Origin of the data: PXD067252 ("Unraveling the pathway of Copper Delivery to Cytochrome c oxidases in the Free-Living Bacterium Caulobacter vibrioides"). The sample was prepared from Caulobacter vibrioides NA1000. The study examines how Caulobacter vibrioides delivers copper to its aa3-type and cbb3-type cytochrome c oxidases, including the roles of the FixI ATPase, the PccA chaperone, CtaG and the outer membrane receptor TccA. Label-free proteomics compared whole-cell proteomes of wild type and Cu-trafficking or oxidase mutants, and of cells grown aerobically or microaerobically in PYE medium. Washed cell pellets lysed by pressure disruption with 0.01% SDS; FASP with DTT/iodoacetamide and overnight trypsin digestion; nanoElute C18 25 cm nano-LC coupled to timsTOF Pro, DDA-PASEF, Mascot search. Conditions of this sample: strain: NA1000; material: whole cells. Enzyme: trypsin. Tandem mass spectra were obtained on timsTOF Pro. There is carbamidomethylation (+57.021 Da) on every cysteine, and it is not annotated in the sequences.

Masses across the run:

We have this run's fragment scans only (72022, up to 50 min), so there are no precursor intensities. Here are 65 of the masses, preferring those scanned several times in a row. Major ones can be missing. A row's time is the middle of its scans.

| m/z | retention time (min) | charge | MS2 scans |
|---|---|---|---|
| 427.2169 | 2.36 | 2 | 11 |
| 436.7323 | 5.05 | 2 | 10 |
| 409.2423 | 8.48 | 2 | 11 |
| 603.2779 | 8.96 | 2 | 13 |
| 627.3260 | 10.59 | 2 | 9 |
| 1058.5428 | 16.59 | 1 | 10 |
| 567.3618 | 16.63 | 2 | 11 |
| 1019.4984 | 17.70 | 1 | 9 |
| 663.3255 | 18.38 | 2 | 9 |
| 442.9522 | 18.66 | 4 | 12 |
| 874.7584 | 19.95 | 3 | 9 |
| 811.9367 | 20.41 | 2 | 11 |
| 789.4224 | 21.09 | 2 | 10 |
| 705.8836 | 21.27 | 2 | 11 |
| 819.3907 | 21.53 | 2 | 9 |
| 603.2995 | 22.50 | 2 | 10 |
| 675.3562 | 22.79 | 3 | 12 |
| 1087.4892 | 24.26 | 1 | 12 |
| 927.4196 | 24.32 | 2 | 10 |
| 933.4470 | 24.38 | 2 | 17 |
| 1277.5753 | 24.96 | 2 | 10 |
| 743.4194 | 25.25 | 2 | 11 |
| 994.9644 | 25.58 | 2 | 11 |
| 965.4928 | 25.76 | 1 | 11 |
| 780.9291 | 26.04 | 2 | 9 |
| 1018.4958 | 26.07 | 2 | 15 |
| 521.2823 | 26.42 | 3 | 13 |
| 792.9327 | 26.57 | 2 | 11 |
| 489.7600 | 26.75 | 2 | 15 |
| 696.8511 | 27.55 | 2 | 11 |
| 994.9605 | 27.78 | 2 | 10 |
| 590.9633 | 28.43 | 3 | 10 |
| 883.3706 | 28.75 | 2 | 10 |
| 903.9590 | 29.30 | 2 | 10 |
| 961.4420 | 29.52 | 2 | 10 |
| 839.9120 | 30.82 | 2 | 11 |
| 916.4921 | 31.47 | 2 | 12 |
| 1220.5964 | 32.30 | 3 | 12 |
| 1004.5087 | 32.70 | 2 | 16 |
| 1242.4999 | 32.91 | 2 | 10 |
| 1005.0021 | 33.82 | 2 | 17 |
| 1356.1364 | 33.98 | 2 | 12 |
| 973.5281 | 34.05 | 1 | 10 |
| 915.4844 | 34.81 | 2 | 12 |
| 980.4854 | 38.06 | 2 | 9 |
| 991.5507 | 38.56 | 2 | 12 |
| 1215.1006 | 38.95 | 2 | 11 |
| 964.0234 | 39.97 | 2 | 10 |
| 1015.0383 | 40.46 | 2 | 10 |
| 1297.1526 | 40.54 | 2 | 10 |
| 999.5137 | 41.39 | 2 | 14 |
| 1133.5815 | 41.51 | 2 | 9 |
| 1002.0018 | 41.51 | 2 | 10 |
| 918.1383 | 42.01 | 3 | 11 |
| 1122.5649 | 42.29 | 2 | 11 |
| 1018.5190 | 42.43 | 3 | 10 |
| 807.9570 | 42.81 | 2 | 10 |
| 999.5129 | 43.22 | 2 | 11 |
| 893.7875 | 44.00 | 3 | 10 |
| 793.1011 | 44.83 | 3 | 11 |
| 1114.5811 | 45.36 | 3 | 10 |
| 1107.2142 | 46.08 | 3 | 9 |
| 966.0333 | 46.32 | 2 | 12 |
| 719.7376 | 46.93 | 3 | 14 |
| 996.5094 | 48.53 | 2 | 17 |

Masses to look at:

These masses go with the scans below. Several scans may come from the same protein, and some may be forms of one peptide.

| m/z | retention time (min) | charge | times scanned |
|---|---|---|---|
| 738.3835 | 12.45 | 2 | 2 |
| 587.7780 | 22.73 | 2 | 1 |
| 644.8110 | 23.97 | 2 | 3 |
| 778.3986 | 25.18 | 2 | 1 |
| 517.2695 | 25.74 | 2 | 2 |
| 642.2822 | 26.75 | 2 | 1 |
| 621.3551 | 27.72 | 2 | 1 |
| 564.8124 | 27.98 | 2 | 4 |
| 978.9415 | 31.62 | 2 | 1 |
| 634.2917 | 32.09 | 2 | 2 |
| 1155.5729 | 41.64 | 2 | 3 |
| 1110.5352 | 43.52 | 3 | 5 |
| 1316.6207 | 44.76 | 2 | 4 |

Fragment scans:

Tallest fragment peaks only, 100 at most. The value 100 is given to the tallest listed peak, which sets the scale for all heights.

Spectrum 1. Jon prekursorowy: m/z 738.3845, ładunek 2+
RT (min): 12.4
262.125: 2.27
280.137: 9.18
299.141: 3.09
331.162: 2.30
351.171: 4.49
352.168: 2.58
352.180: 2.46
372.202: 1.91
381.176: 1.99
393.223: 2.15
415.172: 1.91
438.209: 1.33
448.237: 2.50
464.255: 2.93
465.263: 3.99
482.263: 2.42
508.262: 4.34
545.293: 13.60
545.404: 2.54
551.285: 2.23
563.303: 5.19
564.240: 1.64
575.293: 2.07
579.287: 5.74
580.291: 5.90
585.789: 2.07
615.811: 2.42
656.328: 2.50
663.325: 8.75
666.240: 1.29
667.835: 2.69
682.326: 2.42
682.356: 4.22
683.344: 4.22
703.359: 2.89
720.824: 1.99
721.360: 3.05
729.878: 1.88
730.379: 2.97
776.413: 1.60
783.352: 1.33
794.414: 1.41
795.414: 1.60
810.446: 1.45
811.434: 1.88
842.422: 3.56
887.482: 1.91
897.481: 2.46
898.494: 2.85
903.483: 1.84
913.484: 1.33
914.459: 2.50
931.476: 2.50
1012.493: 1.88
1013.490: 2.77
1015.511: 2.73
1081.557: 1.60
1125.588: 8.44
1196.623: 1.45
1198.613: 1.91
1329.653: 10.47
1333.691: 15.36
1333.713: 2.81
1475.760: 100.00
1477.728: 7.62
Interpreted peaks: 448.237 y4; 545.293 y5; 682.356 y6; 810.446 y7; 897.481 y8; 1012.493 y9; 1125.588 y10; 563.303 y10 2+; 1196.623 y11; 1333.691 y12; 280.137 b3; 351.171 b4; 464.255 b5; 579.287 b6; 794.414 b8; 931.476 b9; 1329.653 b13; 262.125 b3-H2O; 776.413 b8-H2O; 914.459 b9-NH3; 656.328 b13-H2O 2+; 903.483 a9; 729.878 parent-NH3 2+; 1475.760 parent; 331.162 internal-DSK; 393.223 internal-AHAL; 730.379 parent-NH3 2+ isotope
Possible peptides:
1. AAHALDSKHPEATK (prob. 99%)
From: Acyl-CoA dehydrogenase, short-chain specific (CCNA_01412, A0A0H3C6G8)

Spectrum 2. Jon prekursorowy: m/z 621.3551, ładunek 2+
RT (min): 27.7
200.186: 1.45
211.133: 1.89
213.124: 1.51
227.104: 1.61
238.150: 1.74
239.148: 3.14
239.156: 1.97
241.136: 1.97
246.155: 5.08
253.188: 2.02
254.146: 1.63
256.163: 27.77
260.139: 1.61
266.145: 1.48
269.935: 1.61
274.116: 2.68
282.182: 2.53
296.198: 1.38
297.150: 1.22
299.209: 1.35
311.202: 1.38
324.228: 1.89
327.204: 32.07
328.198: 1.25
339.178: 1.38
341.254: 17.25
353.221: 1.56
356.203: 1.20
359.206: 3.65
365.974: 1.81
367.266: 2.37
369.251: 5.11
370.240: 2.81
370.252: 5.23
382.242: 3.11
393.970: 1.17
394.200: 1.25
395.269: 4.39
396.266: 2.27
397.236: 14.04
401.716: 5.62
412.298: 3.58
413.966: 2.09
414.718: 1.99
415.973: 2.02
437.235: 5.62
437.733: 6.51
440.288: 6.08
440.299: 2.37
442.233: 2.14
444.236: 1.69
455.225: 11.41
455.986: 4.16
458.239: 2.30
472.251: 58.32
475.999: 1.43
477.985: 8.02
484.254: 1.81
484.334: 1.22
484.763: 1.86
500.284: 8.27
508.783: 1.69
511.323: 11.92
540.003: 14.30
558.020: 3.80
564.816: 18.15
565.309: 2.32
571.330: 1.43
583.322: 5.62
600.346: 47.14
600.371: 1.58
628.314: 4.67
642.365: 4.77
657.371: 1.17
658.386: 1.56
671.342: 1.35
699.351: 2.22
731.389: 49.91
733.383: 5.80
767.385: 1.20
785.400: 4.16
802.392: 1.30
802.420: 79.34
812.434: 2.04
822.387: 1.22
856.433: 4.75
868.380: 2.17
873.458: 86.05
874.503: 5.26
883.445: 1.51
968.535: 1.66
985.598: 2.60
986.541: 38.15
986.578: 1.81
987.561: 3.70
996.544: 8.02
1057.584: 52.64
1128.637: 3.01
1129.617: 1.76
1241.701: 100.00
Interpreted peaks: 246.155 y2; 472.251 y4; 600.346 y5; 731.389 y6; 802.420 y7; 401.716 y7 2+; 873.458 y8; 437.235 y8 2+; 986.541 y9; 1057.584 y10; 1128.637 y11; 564.816 y11 2+; 256.163 b3; 369.251 b4; 440.288 b5; 511.323 b6; 642.365 b7; 996.544 b10; 455.225 y4-NH3; 583.322 y5-NH3; 785.400 y7-NH3; 856.433 y8-NH3; 968.535 y9-H2O; 484.763 y9-H2O 2+; 238.150 b3-H2O; 341.254 a4; 1241.701 parent; 227.104 internal-PE; 327.204 internal-AALA
Possible peptides:
1. LAALAAMKPEAR (prob. 99%)
From: HemY domain membrane protein (CCNA_00073, A0A0H3C3P8)

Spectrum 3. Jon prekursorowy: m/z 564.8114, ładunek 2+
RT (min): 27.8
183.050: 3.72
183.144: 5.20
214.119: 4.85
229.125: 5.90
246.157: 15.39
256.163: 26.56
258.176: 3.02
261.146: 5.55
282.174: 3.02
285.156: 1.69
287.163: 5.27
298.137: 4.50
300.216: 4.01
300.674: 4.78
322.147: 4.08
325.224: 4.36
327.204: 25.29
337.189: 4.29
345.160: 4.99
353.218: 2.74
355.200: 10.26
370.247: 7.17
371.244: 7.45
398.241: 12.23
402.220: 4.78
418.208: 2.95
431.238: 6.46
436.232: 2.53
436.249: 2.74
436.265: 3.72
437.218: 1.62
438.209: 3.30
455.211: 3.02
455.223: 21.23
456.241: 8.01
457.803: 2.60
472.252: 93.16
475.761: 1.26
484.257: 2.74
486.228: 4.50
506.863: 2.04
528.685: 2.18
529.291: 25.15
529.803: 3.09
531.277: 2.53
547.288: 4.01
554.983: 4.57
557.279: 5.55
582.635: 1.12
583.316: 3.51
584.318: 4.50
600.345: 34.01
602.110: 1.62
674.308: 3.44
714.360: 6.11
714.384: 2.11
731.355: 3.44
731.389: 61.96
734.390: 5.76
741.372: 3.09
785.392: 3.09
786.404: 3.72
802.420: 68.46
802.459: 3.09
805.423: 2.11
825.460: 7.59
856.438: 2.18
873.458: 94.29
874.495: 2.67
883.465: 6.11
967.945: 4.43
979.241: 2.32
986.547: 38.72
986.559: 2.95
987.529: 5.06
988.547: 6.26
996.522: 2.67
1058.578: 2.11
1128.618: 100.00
Compared with scan 2, this peptide measures about 113.09 Da lighter. Recurring here: scan 2's y2, y4, y5, y6, y7, y8 and y9. Moved by the same mass: that scan's b4 to 256.163 (b3 here), b5 to 327.204 (b4 here), b6 to 398.241 (b5 here), b10 to 883.465 (b9 here).
Interpreted peaks: 246.157 y2; 472.252 y4; 600.345 y5; 300.674 y5 2+; 731.389 y6; 802.420 y7; 873.458 y8; 986.547 y9; 529.291 y10 2+; 256.163 b3; 327.204 b4; 398.241 b5; 883.465 b9; 455.223 y4-NH3; 583.316 y5-NH3; 714.360 y6-NH3; 785.392 y7-NH3; 856.438 y8-NH3; 370.247 a5; 1128.618 parent; 298.137 internal-PEA; 337.189 internal-KPE-H2O; 355.200 internal-KPE
Possible peptides:
1. AALAAMKPEAR (prob. 99%)
From: HemY domain membrane protein (CCNA_00073, A0A0H3C3P8)

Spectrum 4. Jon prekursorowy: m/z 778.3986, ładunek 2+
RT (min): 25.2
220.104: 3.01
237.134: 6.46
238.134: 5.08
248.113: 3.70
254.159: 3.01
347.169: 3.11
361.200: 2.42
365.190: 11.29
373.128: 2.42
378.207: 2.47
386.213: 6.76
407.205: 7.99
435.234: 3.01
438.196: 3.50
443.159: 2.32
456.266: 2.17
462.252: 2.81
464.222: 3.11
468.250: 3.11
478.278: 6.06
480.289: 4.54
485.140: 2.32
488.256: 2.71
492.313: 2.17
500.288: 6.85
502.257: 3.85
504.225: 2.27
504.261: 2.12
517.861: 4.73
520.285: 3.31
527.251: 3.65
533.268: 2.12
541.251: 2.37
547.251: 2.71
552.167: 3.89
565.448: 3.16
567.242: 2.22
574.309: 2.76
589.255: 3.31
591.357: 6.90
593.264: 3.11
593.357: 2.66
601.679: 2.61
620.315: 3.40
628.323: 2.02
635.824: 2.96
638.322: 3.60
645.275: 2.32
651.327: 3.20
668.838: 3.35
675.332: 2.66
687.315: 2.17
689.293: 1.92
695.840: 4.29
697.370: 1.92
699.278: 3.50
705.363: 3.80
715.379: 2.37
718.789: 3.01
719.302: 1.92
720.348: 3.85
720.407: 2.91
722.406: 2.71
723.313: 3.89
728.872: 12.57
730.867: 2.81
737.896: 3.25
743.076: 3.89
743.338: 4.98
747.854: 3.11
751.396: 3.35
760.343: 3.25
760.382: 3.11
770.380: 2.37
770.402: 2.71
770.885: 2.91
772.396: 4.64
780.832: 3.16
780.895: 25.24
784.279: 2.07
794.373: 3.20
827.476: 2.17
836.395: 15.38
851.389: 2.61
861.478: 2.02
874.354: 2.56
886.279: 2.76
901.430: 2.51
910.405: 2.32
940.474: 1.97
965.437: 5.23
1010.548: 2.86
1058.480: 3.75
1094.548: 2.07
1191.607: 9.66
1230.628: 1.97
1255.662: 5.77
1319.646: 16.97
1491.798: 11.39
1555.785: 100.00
Interpreted peaks: 435.234 y3; 836.395 y7; 965.437 y8; 1191.607 y10; 1319.646 y11; 728.872 y12 2+; 237.134 b2; 365.190 b3; 478.278 b4; 591.357 b5; 720.407 b6; 547.251 y4-NH3; 715.379 y6-CH4SO; 772.396 y7-CH4SO; 1255.662 y11-CH4SO; 651.327 y11-H2O 2+; 720.348 y12-NH3 2+; 488.256 b9-NH3 2+; 1555.785 parent
Possible peptides:
1. VHQILEGTNEIM[+15.9949]R (prob. 99%)
From: Acyl-CoA dehydrogenase, short-chain specific (CCNA_01412, A0A0H3C6G8)

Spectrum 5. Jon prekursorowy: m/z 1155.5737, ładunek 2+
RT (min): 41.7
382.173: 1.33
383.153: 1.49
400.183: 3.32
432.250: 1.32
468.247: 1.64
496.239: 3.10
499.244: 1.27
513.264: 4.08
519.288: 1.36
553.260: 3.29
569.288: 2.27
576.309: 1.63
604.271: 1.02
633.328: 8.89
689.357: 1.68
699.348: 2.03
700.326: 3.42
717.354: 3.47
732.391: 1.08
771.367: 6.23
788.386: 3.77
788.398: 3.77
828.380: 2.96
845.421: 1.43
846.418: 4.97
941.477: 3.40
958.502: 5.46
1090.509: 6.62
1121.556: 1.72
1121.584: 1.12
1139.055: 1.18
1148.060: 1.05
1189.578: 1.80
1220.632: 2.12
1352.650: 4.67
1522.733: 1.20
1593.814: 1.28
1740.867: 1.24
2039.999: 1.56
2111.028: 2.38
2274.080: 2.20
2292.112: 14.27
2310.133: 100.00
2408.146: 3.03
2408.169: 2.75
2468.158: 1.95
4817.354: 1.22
Interpreted peaks: 432.250 y4; 519.288 y5; 576.309 y6; 633.328 y7; 732.391 y8; 1090.509 y11; 1189.578 y12; 1352.650 y13; 1522.733 y15; 1593.814 y16; 1740.867 y17; 2039.999 y20; 2111.028 y21; 400.183 b4; 513.264 b5; 717.354 b7; 788.398 b8; 845.421 b9; 958.502 b10; 1121.556 b11; 1220.632 b12; 788.386 y16-H2O 2+; 382.173 b4-H2O; 383.153 b4-NH3; 496.239 b5-NH3; 553.260 b6-NH3; 699.348 b7-H2O; 700.326 b7-NH3; 771.367 b8-NH3; 828.380 b9-NH3; 941.477 b10-NH3; 689.357 a7; 2310.133 parent
Possible peptides:
1. QAAELGFAGIYVNEDVGGSGLSR (prob. 99%)
From: Acyl-CoA dehydrogenase, short-chain specific (CCNA_01412, A0A0H3C6G8)

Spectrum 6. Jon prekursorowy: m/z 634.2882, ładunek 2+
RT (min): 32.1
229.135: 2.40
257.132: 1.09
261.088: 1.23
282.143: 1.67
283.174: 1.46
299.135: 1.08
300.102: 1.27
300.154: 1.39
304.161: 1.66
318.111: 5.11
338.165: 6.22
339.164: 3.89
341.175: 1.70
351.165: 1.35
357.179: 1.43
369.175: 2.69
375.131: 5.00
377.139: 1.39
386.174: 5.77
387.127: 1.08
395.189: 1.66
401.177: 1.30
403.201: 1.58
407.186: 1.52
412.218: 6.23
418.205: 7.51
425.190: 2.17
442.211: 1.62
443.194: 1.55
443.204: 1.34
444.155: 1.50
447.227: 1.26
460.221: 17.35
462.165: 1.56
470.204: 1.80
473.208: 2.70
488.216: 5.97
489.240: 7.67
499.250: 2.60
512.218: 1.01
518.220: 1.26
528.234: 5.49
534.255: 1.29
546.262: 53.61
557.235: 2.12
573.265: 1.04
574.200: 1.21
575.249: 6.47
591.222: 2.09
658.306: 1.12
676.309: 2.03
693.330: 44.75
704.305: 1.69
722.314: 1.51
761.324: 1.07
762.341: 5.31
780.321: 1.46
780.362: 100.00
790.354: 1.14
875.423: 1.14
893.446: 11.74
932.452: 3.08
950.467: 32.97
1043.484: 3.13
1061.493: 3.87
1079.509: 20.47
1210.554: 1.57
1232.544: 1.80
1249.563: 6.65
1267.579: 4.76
Interpreted peaks: 304.161 y2; 418.205 y3; 489.240 y4; 546.262 y5; 693.330 y6; 780.362 y7; 893.446 y8; 447.227 y8 2+; 950.467 y9; 1079.509 y10; 1210.554 y11; 318.111 b3; 375.131 b4; 488.216 b5; 575.249 b6; 722.314 b7; 401.177 y3-NH3; 676.309 y6-NH3; 338.165 y6-H2O 2+; 932.452 y9-H2O; 1061.493 y10-H2O; 300.102 b3-H2O; 470.204 b5-H2O; 557.235 b6-H2O; 704.305 b7-H2O; 761.324 b8-H2O; 460.221 a5; 1267.579 parent; 261.088 internal-ME; 282.143 internal-EGL-H2O; 300.154 internal-EGL
Possible peptides:
1. GMEGLSFGANER (prob. 99%)
From: Acyl-CoA dehydrogenase, short-chain specific (CCNA_01412, A0A0H3C6G8)

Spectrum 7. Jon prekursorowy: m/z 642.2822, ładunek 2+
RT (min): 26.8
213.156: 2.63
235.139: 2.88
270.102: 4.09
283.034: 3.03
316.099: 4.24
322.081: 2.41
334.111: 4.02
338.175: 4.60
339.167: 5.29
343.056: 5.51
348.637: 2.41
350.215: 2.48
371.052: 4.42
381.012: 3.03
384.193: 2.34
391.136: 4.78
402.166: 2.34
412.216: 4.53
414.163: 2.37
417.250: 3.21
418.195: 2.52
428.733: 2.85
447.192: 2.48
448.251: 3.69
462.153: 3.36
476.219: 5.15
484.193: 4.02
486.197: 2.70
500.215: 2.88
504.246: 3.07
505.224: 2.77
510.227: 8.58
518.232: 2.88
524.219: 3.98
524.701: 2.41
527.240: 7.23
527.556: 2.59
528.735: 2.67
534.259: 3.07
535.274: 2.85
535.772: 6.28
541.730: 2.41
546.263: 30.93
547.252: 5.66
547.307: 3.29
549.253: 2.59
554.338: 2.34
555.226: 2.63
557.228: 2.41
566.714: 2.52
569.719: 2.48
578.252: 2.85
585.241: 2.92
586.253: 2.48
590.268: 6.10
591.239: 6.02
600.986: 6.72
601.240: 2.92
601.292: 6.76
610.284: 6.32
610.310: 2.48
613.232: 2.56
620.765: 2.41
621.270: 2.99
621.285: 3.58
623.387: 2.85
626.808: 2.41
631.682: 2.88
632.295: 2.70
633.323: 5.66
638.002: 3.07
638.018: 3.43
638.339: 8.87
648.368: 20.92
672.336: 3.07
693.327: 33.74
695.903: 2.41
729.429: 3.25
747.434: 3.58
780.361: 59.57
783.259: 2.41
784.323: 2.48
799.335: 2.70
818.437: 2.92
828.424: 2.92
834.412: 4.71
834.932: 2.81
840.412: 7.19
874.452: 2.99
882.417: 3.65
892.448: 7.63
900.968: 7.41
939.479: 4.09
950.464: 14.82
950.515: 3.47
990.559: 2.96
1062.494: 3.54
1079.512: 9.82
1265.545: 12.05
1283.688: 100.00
Against scan 6, this peptide measures about 15.99 Da heavier. The peaks in common include scan 6's y5, y6, y7, y9 and y10. Moved by the same mass: that scan's b6 to 591.239.
Interpreted peaks: 546.263 y5; 693.327 y6; 780.361 y7; 950.464 y9; 1079.512 y10; 334.111 b3; 591.239 b6; 1062.494 y10-NH3; 316.099 b3-H2O; 486.197 b5-H2O; 527.240 b6-CH4SO; 610.284 parent-CH4SO 2+; 447.192 internal-M[+15.9949]EGL
Possible peptides:
1. GM[+15.9949]EGLSFGANER (prob. 90%)
From: Acyl-CoA dehydrogenase, short-chain specific (CCNA_01412, A0A0H3C6G8)

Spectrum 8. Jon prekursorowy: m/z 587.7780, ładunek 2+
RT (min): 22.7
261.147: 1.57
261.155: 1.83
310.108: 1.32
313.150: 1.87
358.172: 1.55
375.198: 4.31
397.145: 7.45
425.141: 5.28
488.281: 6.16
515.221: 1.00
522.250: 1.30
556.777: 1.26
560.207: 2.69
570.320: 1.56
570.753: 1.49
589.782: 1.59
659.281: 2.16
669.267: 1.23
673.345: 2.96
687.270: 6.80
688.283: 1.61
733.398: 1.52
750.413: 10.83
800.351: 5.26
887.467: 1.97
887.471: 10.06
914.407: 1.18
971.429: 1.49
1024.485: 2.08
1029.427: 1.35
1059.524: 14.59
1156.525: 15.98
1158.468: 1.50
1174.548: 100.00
Interpreted peaks: 261.155 y3; 375.198 y4; 488.281 y5; 750.413 y7; 887.471 y8; 1059.524 y10; 425.141 b4; 687.270 b6; 800.351 b7; 358.172 y4-NH3; 570.320 y6-NH3; 669.267 b6-H2O; 397.145 a4; 659.281 a6; 1174.548 parent; 515.221 internal-DHYV
Possible peptides:
1. DGDHYVLNGGK (prob. 99%)
From: Acyl-CoA dehydrogenase, short-chain specific (CCNA_01412, A0A0H3C6G8)

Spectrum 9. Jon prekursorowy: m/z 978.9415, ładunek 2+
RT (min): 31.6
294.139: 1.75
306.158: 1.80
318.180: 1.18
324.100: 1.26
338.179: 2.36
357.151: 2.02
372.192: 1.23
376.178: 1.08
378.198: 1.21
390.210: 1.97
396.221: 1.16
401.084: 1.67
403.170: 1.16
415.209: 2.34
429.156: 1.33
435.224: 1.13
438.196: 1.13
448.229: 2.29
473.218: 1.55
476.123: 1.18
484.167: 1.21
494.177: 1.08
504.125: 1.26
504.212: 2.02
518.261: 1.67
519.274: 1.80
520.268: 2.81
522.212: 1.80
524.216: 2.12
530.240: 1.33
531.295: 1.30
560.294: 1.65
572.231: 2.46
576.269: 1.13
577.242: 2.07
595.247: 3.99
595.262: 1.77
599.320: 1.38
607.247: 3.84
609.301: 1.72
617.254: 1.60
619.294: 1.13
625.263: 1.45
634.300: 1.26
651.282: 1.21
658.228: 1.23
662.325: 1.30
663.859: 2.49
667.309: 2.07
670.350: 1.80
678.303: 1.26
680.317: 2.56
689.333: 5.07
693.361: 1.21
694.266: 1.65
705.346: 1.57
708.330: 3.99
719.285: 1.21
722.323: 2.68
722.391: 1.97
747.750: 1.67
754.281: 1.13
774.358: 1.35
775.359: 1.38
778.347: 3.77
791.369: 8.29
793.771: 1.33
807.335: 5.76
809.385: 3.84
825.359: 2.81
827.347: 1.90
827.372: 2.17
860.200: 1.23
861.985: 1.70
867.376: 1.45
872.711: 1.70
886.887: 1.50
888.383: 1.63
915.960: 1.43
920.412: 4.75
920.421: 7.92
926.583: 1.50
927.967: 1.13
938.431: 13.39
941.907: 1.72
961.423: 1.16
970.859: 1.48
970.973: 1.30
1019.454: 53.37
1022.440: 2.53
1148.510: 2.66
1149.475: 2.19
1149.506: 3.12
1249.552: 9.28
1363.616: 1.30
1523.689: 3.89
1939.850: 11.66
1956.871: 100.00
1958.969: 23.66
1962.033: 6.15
Interpreted peaks: 306.158 y2; 448.229 y4; 519.274 y5; 634.300 y6; 778.347 y8; 1019.454 y11; 1148.510 y12; 1249.552 y13; 886.887 y17 2+; 435.224 b4; 595.247 b5; 708.330 b6; 809.385 b7; 938.431 b8; 577.242 b5-H2O; 791.369 b7-H2O; 920.421 b8-H2O; 1956.871 parent; 504.212 internal-CLTE; 524.216 internal-SYCL; 1149.506 y12 isotope
Possible peptides:
1. IASYCLTEPGSGSDAAAMR (prob. 99%)
From: Acyl-CoA dehydrogenase, short-chain specific (CCNA_01412, A0A0H3C6G8)

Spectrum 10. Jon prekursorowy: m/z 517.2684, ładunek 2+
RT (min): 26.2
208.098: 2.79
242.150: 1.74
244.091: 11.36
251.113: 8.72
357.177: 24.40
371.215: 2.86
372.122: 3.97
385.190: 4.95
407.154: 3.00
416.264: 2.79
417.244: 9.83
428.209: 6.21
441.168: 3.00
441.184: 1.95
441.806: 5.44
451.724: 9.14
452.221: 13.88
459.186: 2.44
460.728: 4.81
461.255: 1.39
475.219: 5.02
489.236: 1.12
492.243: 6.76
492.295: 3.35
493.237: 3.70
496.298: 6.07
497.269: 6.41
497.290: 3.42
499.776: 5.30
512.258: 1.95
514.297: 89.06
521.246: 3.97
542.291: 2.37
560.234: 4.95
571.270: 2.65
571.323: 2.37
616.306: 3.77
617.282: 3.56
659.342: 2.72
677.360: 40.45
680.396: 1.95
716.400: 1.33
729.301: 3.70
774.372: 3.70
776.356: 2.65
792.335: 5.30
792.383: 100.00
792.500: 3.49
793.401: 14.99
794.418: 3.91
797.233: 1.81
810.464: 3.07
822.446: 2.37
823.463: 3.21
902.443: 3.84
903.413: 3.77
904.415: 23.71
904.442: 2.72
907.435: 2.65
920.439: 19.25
Interpreted peaks: 417.244 y3; 514.297 y4; 677.360 y5; 792.383 y6; 920.439 y7; 460.728 y7 2+; 242.150 b2; 357.177 b3; 617.282 b5; 496.298 y4-H2O; 497.269 y4-NH3; 659.342 y5-H2O; 774.372 y6-H2O; 902.443 y7-H2O; 903.413 y7-NH3; 451.724 y7-H2O 2+; 452.221 y7-NH3 2+; 244.091 internal-QD; 407.154 internal-QDY; 489.236 internal-DYPL
Possible peptides:
1. LQDYPLER (prob. 99%)
From: Acyl-CoA dehydrogenase, short-chain specific (CCNA_01412, A0A0H3C6G8)

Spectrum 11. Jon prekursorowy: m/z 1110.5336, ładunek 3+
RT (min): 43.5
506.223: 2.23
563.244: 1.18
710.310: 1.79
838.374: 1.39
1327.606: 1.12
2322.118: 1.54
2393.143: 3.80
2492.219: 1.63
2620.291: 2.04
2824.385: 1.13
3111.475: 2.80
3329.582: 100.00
Interpreted peaks: 2322.118 y20; 2393.143 y21; 2492.219 y22; 2620.291 y23; 2824.385 y25; 3111.475 y28; 506.223 b5; 563.244 b6; 710.310 b7; 838.374 b8; 3329.582 parent
Possible peptides:
1. FATDAGFQVANDALQLHGGYGYLQDYPLER (prob. 60%)
From: Acyl-CoA dehydrogenase, short-chain specific (CCNA_01412, A0A0H3C6G8), if the peptide is right

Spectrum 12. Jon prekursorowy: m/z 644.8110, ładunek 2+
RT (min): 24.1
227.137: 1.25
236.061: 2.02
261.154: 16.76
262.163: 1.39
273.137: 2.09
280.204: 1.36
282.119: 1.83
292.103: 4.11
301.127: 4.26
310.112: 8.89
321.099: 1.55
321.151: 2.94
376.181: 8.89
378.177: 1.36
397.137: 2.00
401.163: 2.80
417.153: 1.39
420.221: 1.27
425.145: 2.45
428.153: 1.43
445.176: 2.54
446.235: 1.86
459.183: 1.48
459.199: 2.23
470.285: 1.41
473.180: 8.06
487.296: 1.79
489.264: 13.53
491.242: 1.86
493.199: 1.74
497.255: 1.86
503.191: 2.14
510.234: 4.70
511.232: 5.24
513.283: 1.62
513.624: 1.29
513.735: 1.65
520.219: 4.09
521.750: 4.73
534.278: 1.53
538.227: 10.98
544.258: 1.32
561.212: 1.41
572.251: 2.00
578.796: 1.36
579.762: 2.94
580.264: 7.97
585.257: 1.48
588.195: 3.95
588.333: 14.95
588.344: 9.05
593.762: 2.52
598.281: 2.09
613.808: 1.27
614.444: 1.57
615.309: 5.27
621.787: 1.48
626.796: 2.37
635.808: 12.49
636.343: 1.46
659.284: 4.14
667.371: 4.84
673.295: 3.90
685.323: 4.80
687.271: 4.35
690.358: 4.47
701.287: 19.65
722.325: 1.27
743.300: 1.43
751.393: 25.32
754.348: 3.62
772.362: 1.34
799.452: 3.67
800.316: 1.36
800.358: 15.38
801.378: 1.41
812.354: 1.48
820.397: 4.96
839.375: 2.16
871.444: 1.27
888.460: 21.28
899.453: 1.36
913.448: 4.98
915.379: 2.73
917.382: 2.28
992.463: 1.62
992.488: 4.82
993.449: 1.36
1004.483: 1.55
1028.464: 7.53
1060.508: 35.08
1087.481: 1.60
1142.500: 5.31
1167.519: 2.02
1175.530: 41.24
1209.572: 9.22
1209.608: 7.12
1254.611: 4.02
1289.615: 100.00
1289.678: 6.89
Interpreted peaks: 261.154 y3; 376.181 y4; 489.264 y5; 588.333 y6; 751.393 y7; 888.460 y8; 1060.508 y10; 1175.530 y11; 401.163 b4; 538.227 b5; 701.287 b6; 800.358 b7; 913.448 b8; 1028.464 b9; 1142.500 b11; 871.444 y8-NH3; 521.750 y10-H2O 2+; 579.762 y11-NH3 2+; 520.219 b5-H2O; 673.295 a6; 772.362 a7; 635.808 parent-H2O 2+; 301.127 internal-HY; 310.112 internal-GDH; 473.180 internal-GDHY; 513.283 internal-HYVL
Possible peptides:
1. LDGDHYVLN[+0.9840]GGK (prob. 99%)
From: Acyl-CoA dehydrogenase, short-chain specific (CCNA_01412, A0A0H3C6G8)

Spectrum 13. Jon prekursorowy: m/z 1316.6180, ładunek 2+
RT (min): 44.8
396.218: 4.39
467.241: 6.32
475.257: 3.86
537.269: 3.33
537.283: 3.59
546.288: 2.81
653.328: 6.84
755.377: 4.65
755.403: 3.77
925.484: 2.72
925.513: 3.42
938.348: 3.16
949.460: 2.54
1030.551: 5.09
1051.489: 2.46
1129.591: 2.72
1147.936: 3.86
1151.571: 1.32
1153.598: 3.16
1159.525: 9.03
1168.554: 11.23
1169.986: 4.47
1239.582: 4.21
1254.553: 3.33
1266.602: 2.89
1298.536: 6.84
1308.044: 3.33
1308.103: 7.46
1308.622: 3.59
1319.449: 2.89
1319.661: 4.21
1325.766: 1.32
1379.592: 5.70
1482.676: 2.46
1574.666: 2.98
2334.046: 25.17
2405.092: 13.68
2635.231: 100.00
Interpreted peaks: 537.283 y4; 755.377 y6; 925.484 y8; 1151.571 y10; 1266.602 y11; 2334.046 y20; 2405.092 y21; 396.218 b5; 653.328 b7; 1051.489 b10; 1308.103 parent-NH3 2+
Possible peptides:
1. GVAAPQEPDWSDLDPEGLAFAYQR (prob. 90%)
From: HemY domain membrane protein (CCNA_00073, A0A0H3C3P8)

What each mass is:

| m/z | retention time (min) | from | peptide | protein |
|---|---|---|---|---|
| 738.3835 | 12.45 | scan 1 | AAHALDSKHPEATK | Acyl-CoA dehydrogenase, short-chain specific (A0A0H3C6G8) |
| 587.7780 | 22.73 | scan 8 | DGDHYVLNGGK | Acyl-CoA dehydrogenase, short-chain specific (A0A0H3C6G8) |
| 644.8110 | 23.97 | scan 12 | LDGDHYVLN[+0.9840]GGK | Acyl-CoA dehydrogenase, short-chain specific (A0A0H3C6G8) |
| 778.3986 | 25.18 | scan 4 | VHQILEGTNEIM[+15.9949]R | Acyl-CoA dehydrogenase, short-chain specific (A0A0H3C6G8) |
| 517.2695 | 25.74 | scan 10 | LQDYPLER | Acyl-CoA dehydrogenase, short-chain specific (A0A0H3C6G8) |
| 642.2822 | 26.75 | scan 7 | GM[+15.9949]EGLSFGANER | Acyl-CoA dehydrogenase, short-chain specific (A0A0H3C6G8) |
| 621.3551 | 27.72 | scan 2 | LAALAAMKPEAR | HemY domain membrane protein (A0A0H3C3P8) |
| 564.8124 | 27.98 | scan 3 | AALAAMKPEAR | HemY domain membrane protein (A0A0H3C3P8) |
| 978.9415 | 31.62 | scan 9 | IASYCLTEPGSGSDAAAMR | Acyl-CoA dehydrogenase, short-chain specific (A0A0H3C6G8) |
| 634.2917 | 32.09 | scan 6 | GMEGLSFGANER | Acyl-CoA dehydrogenase, short-chain specific (A0A0H3C6G8) |
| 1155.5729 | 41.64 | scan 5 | QAAELGFAGIYVNEDVGGSGLSR | Acyl-CoA dehydrogenase, short-chain specific (A0A0H3C6G8) |
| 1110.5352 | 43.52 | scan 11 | FATDAGFQVANDALQLHGGYGYLQDYPLER (uncertain) | Acyl-CoA dehydrogenase, short-chain specific (A0A0H3C6G8), if the peptide is right |
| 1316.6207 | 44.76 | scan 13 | GVAAPQEPDWSDLDPEGLAFAYQR | HemY domain membrane protein (A0A0H3C3P8) |

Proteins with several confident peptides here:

- Scans 1, 4, 5, 6, 7, 8, 9, 10 and 12: 8 peptides of Acyl-CoA dehydrogenase, short-chain specific (CCNA_01412, A0A0H3C6G8). These scans cover residues 46-68, 121-139, 144-155, 189-200, 302-315, 345-352 and 359-371 of its 381 residues. Scan 11 may belong here too.
- Scans 2, 3 and 13: 3 peptides of HemY domain membrane protein (CCNA_00073, A0A0H3C3P8). These scans cover residues 321-332 and 391-414 of its 511 residues.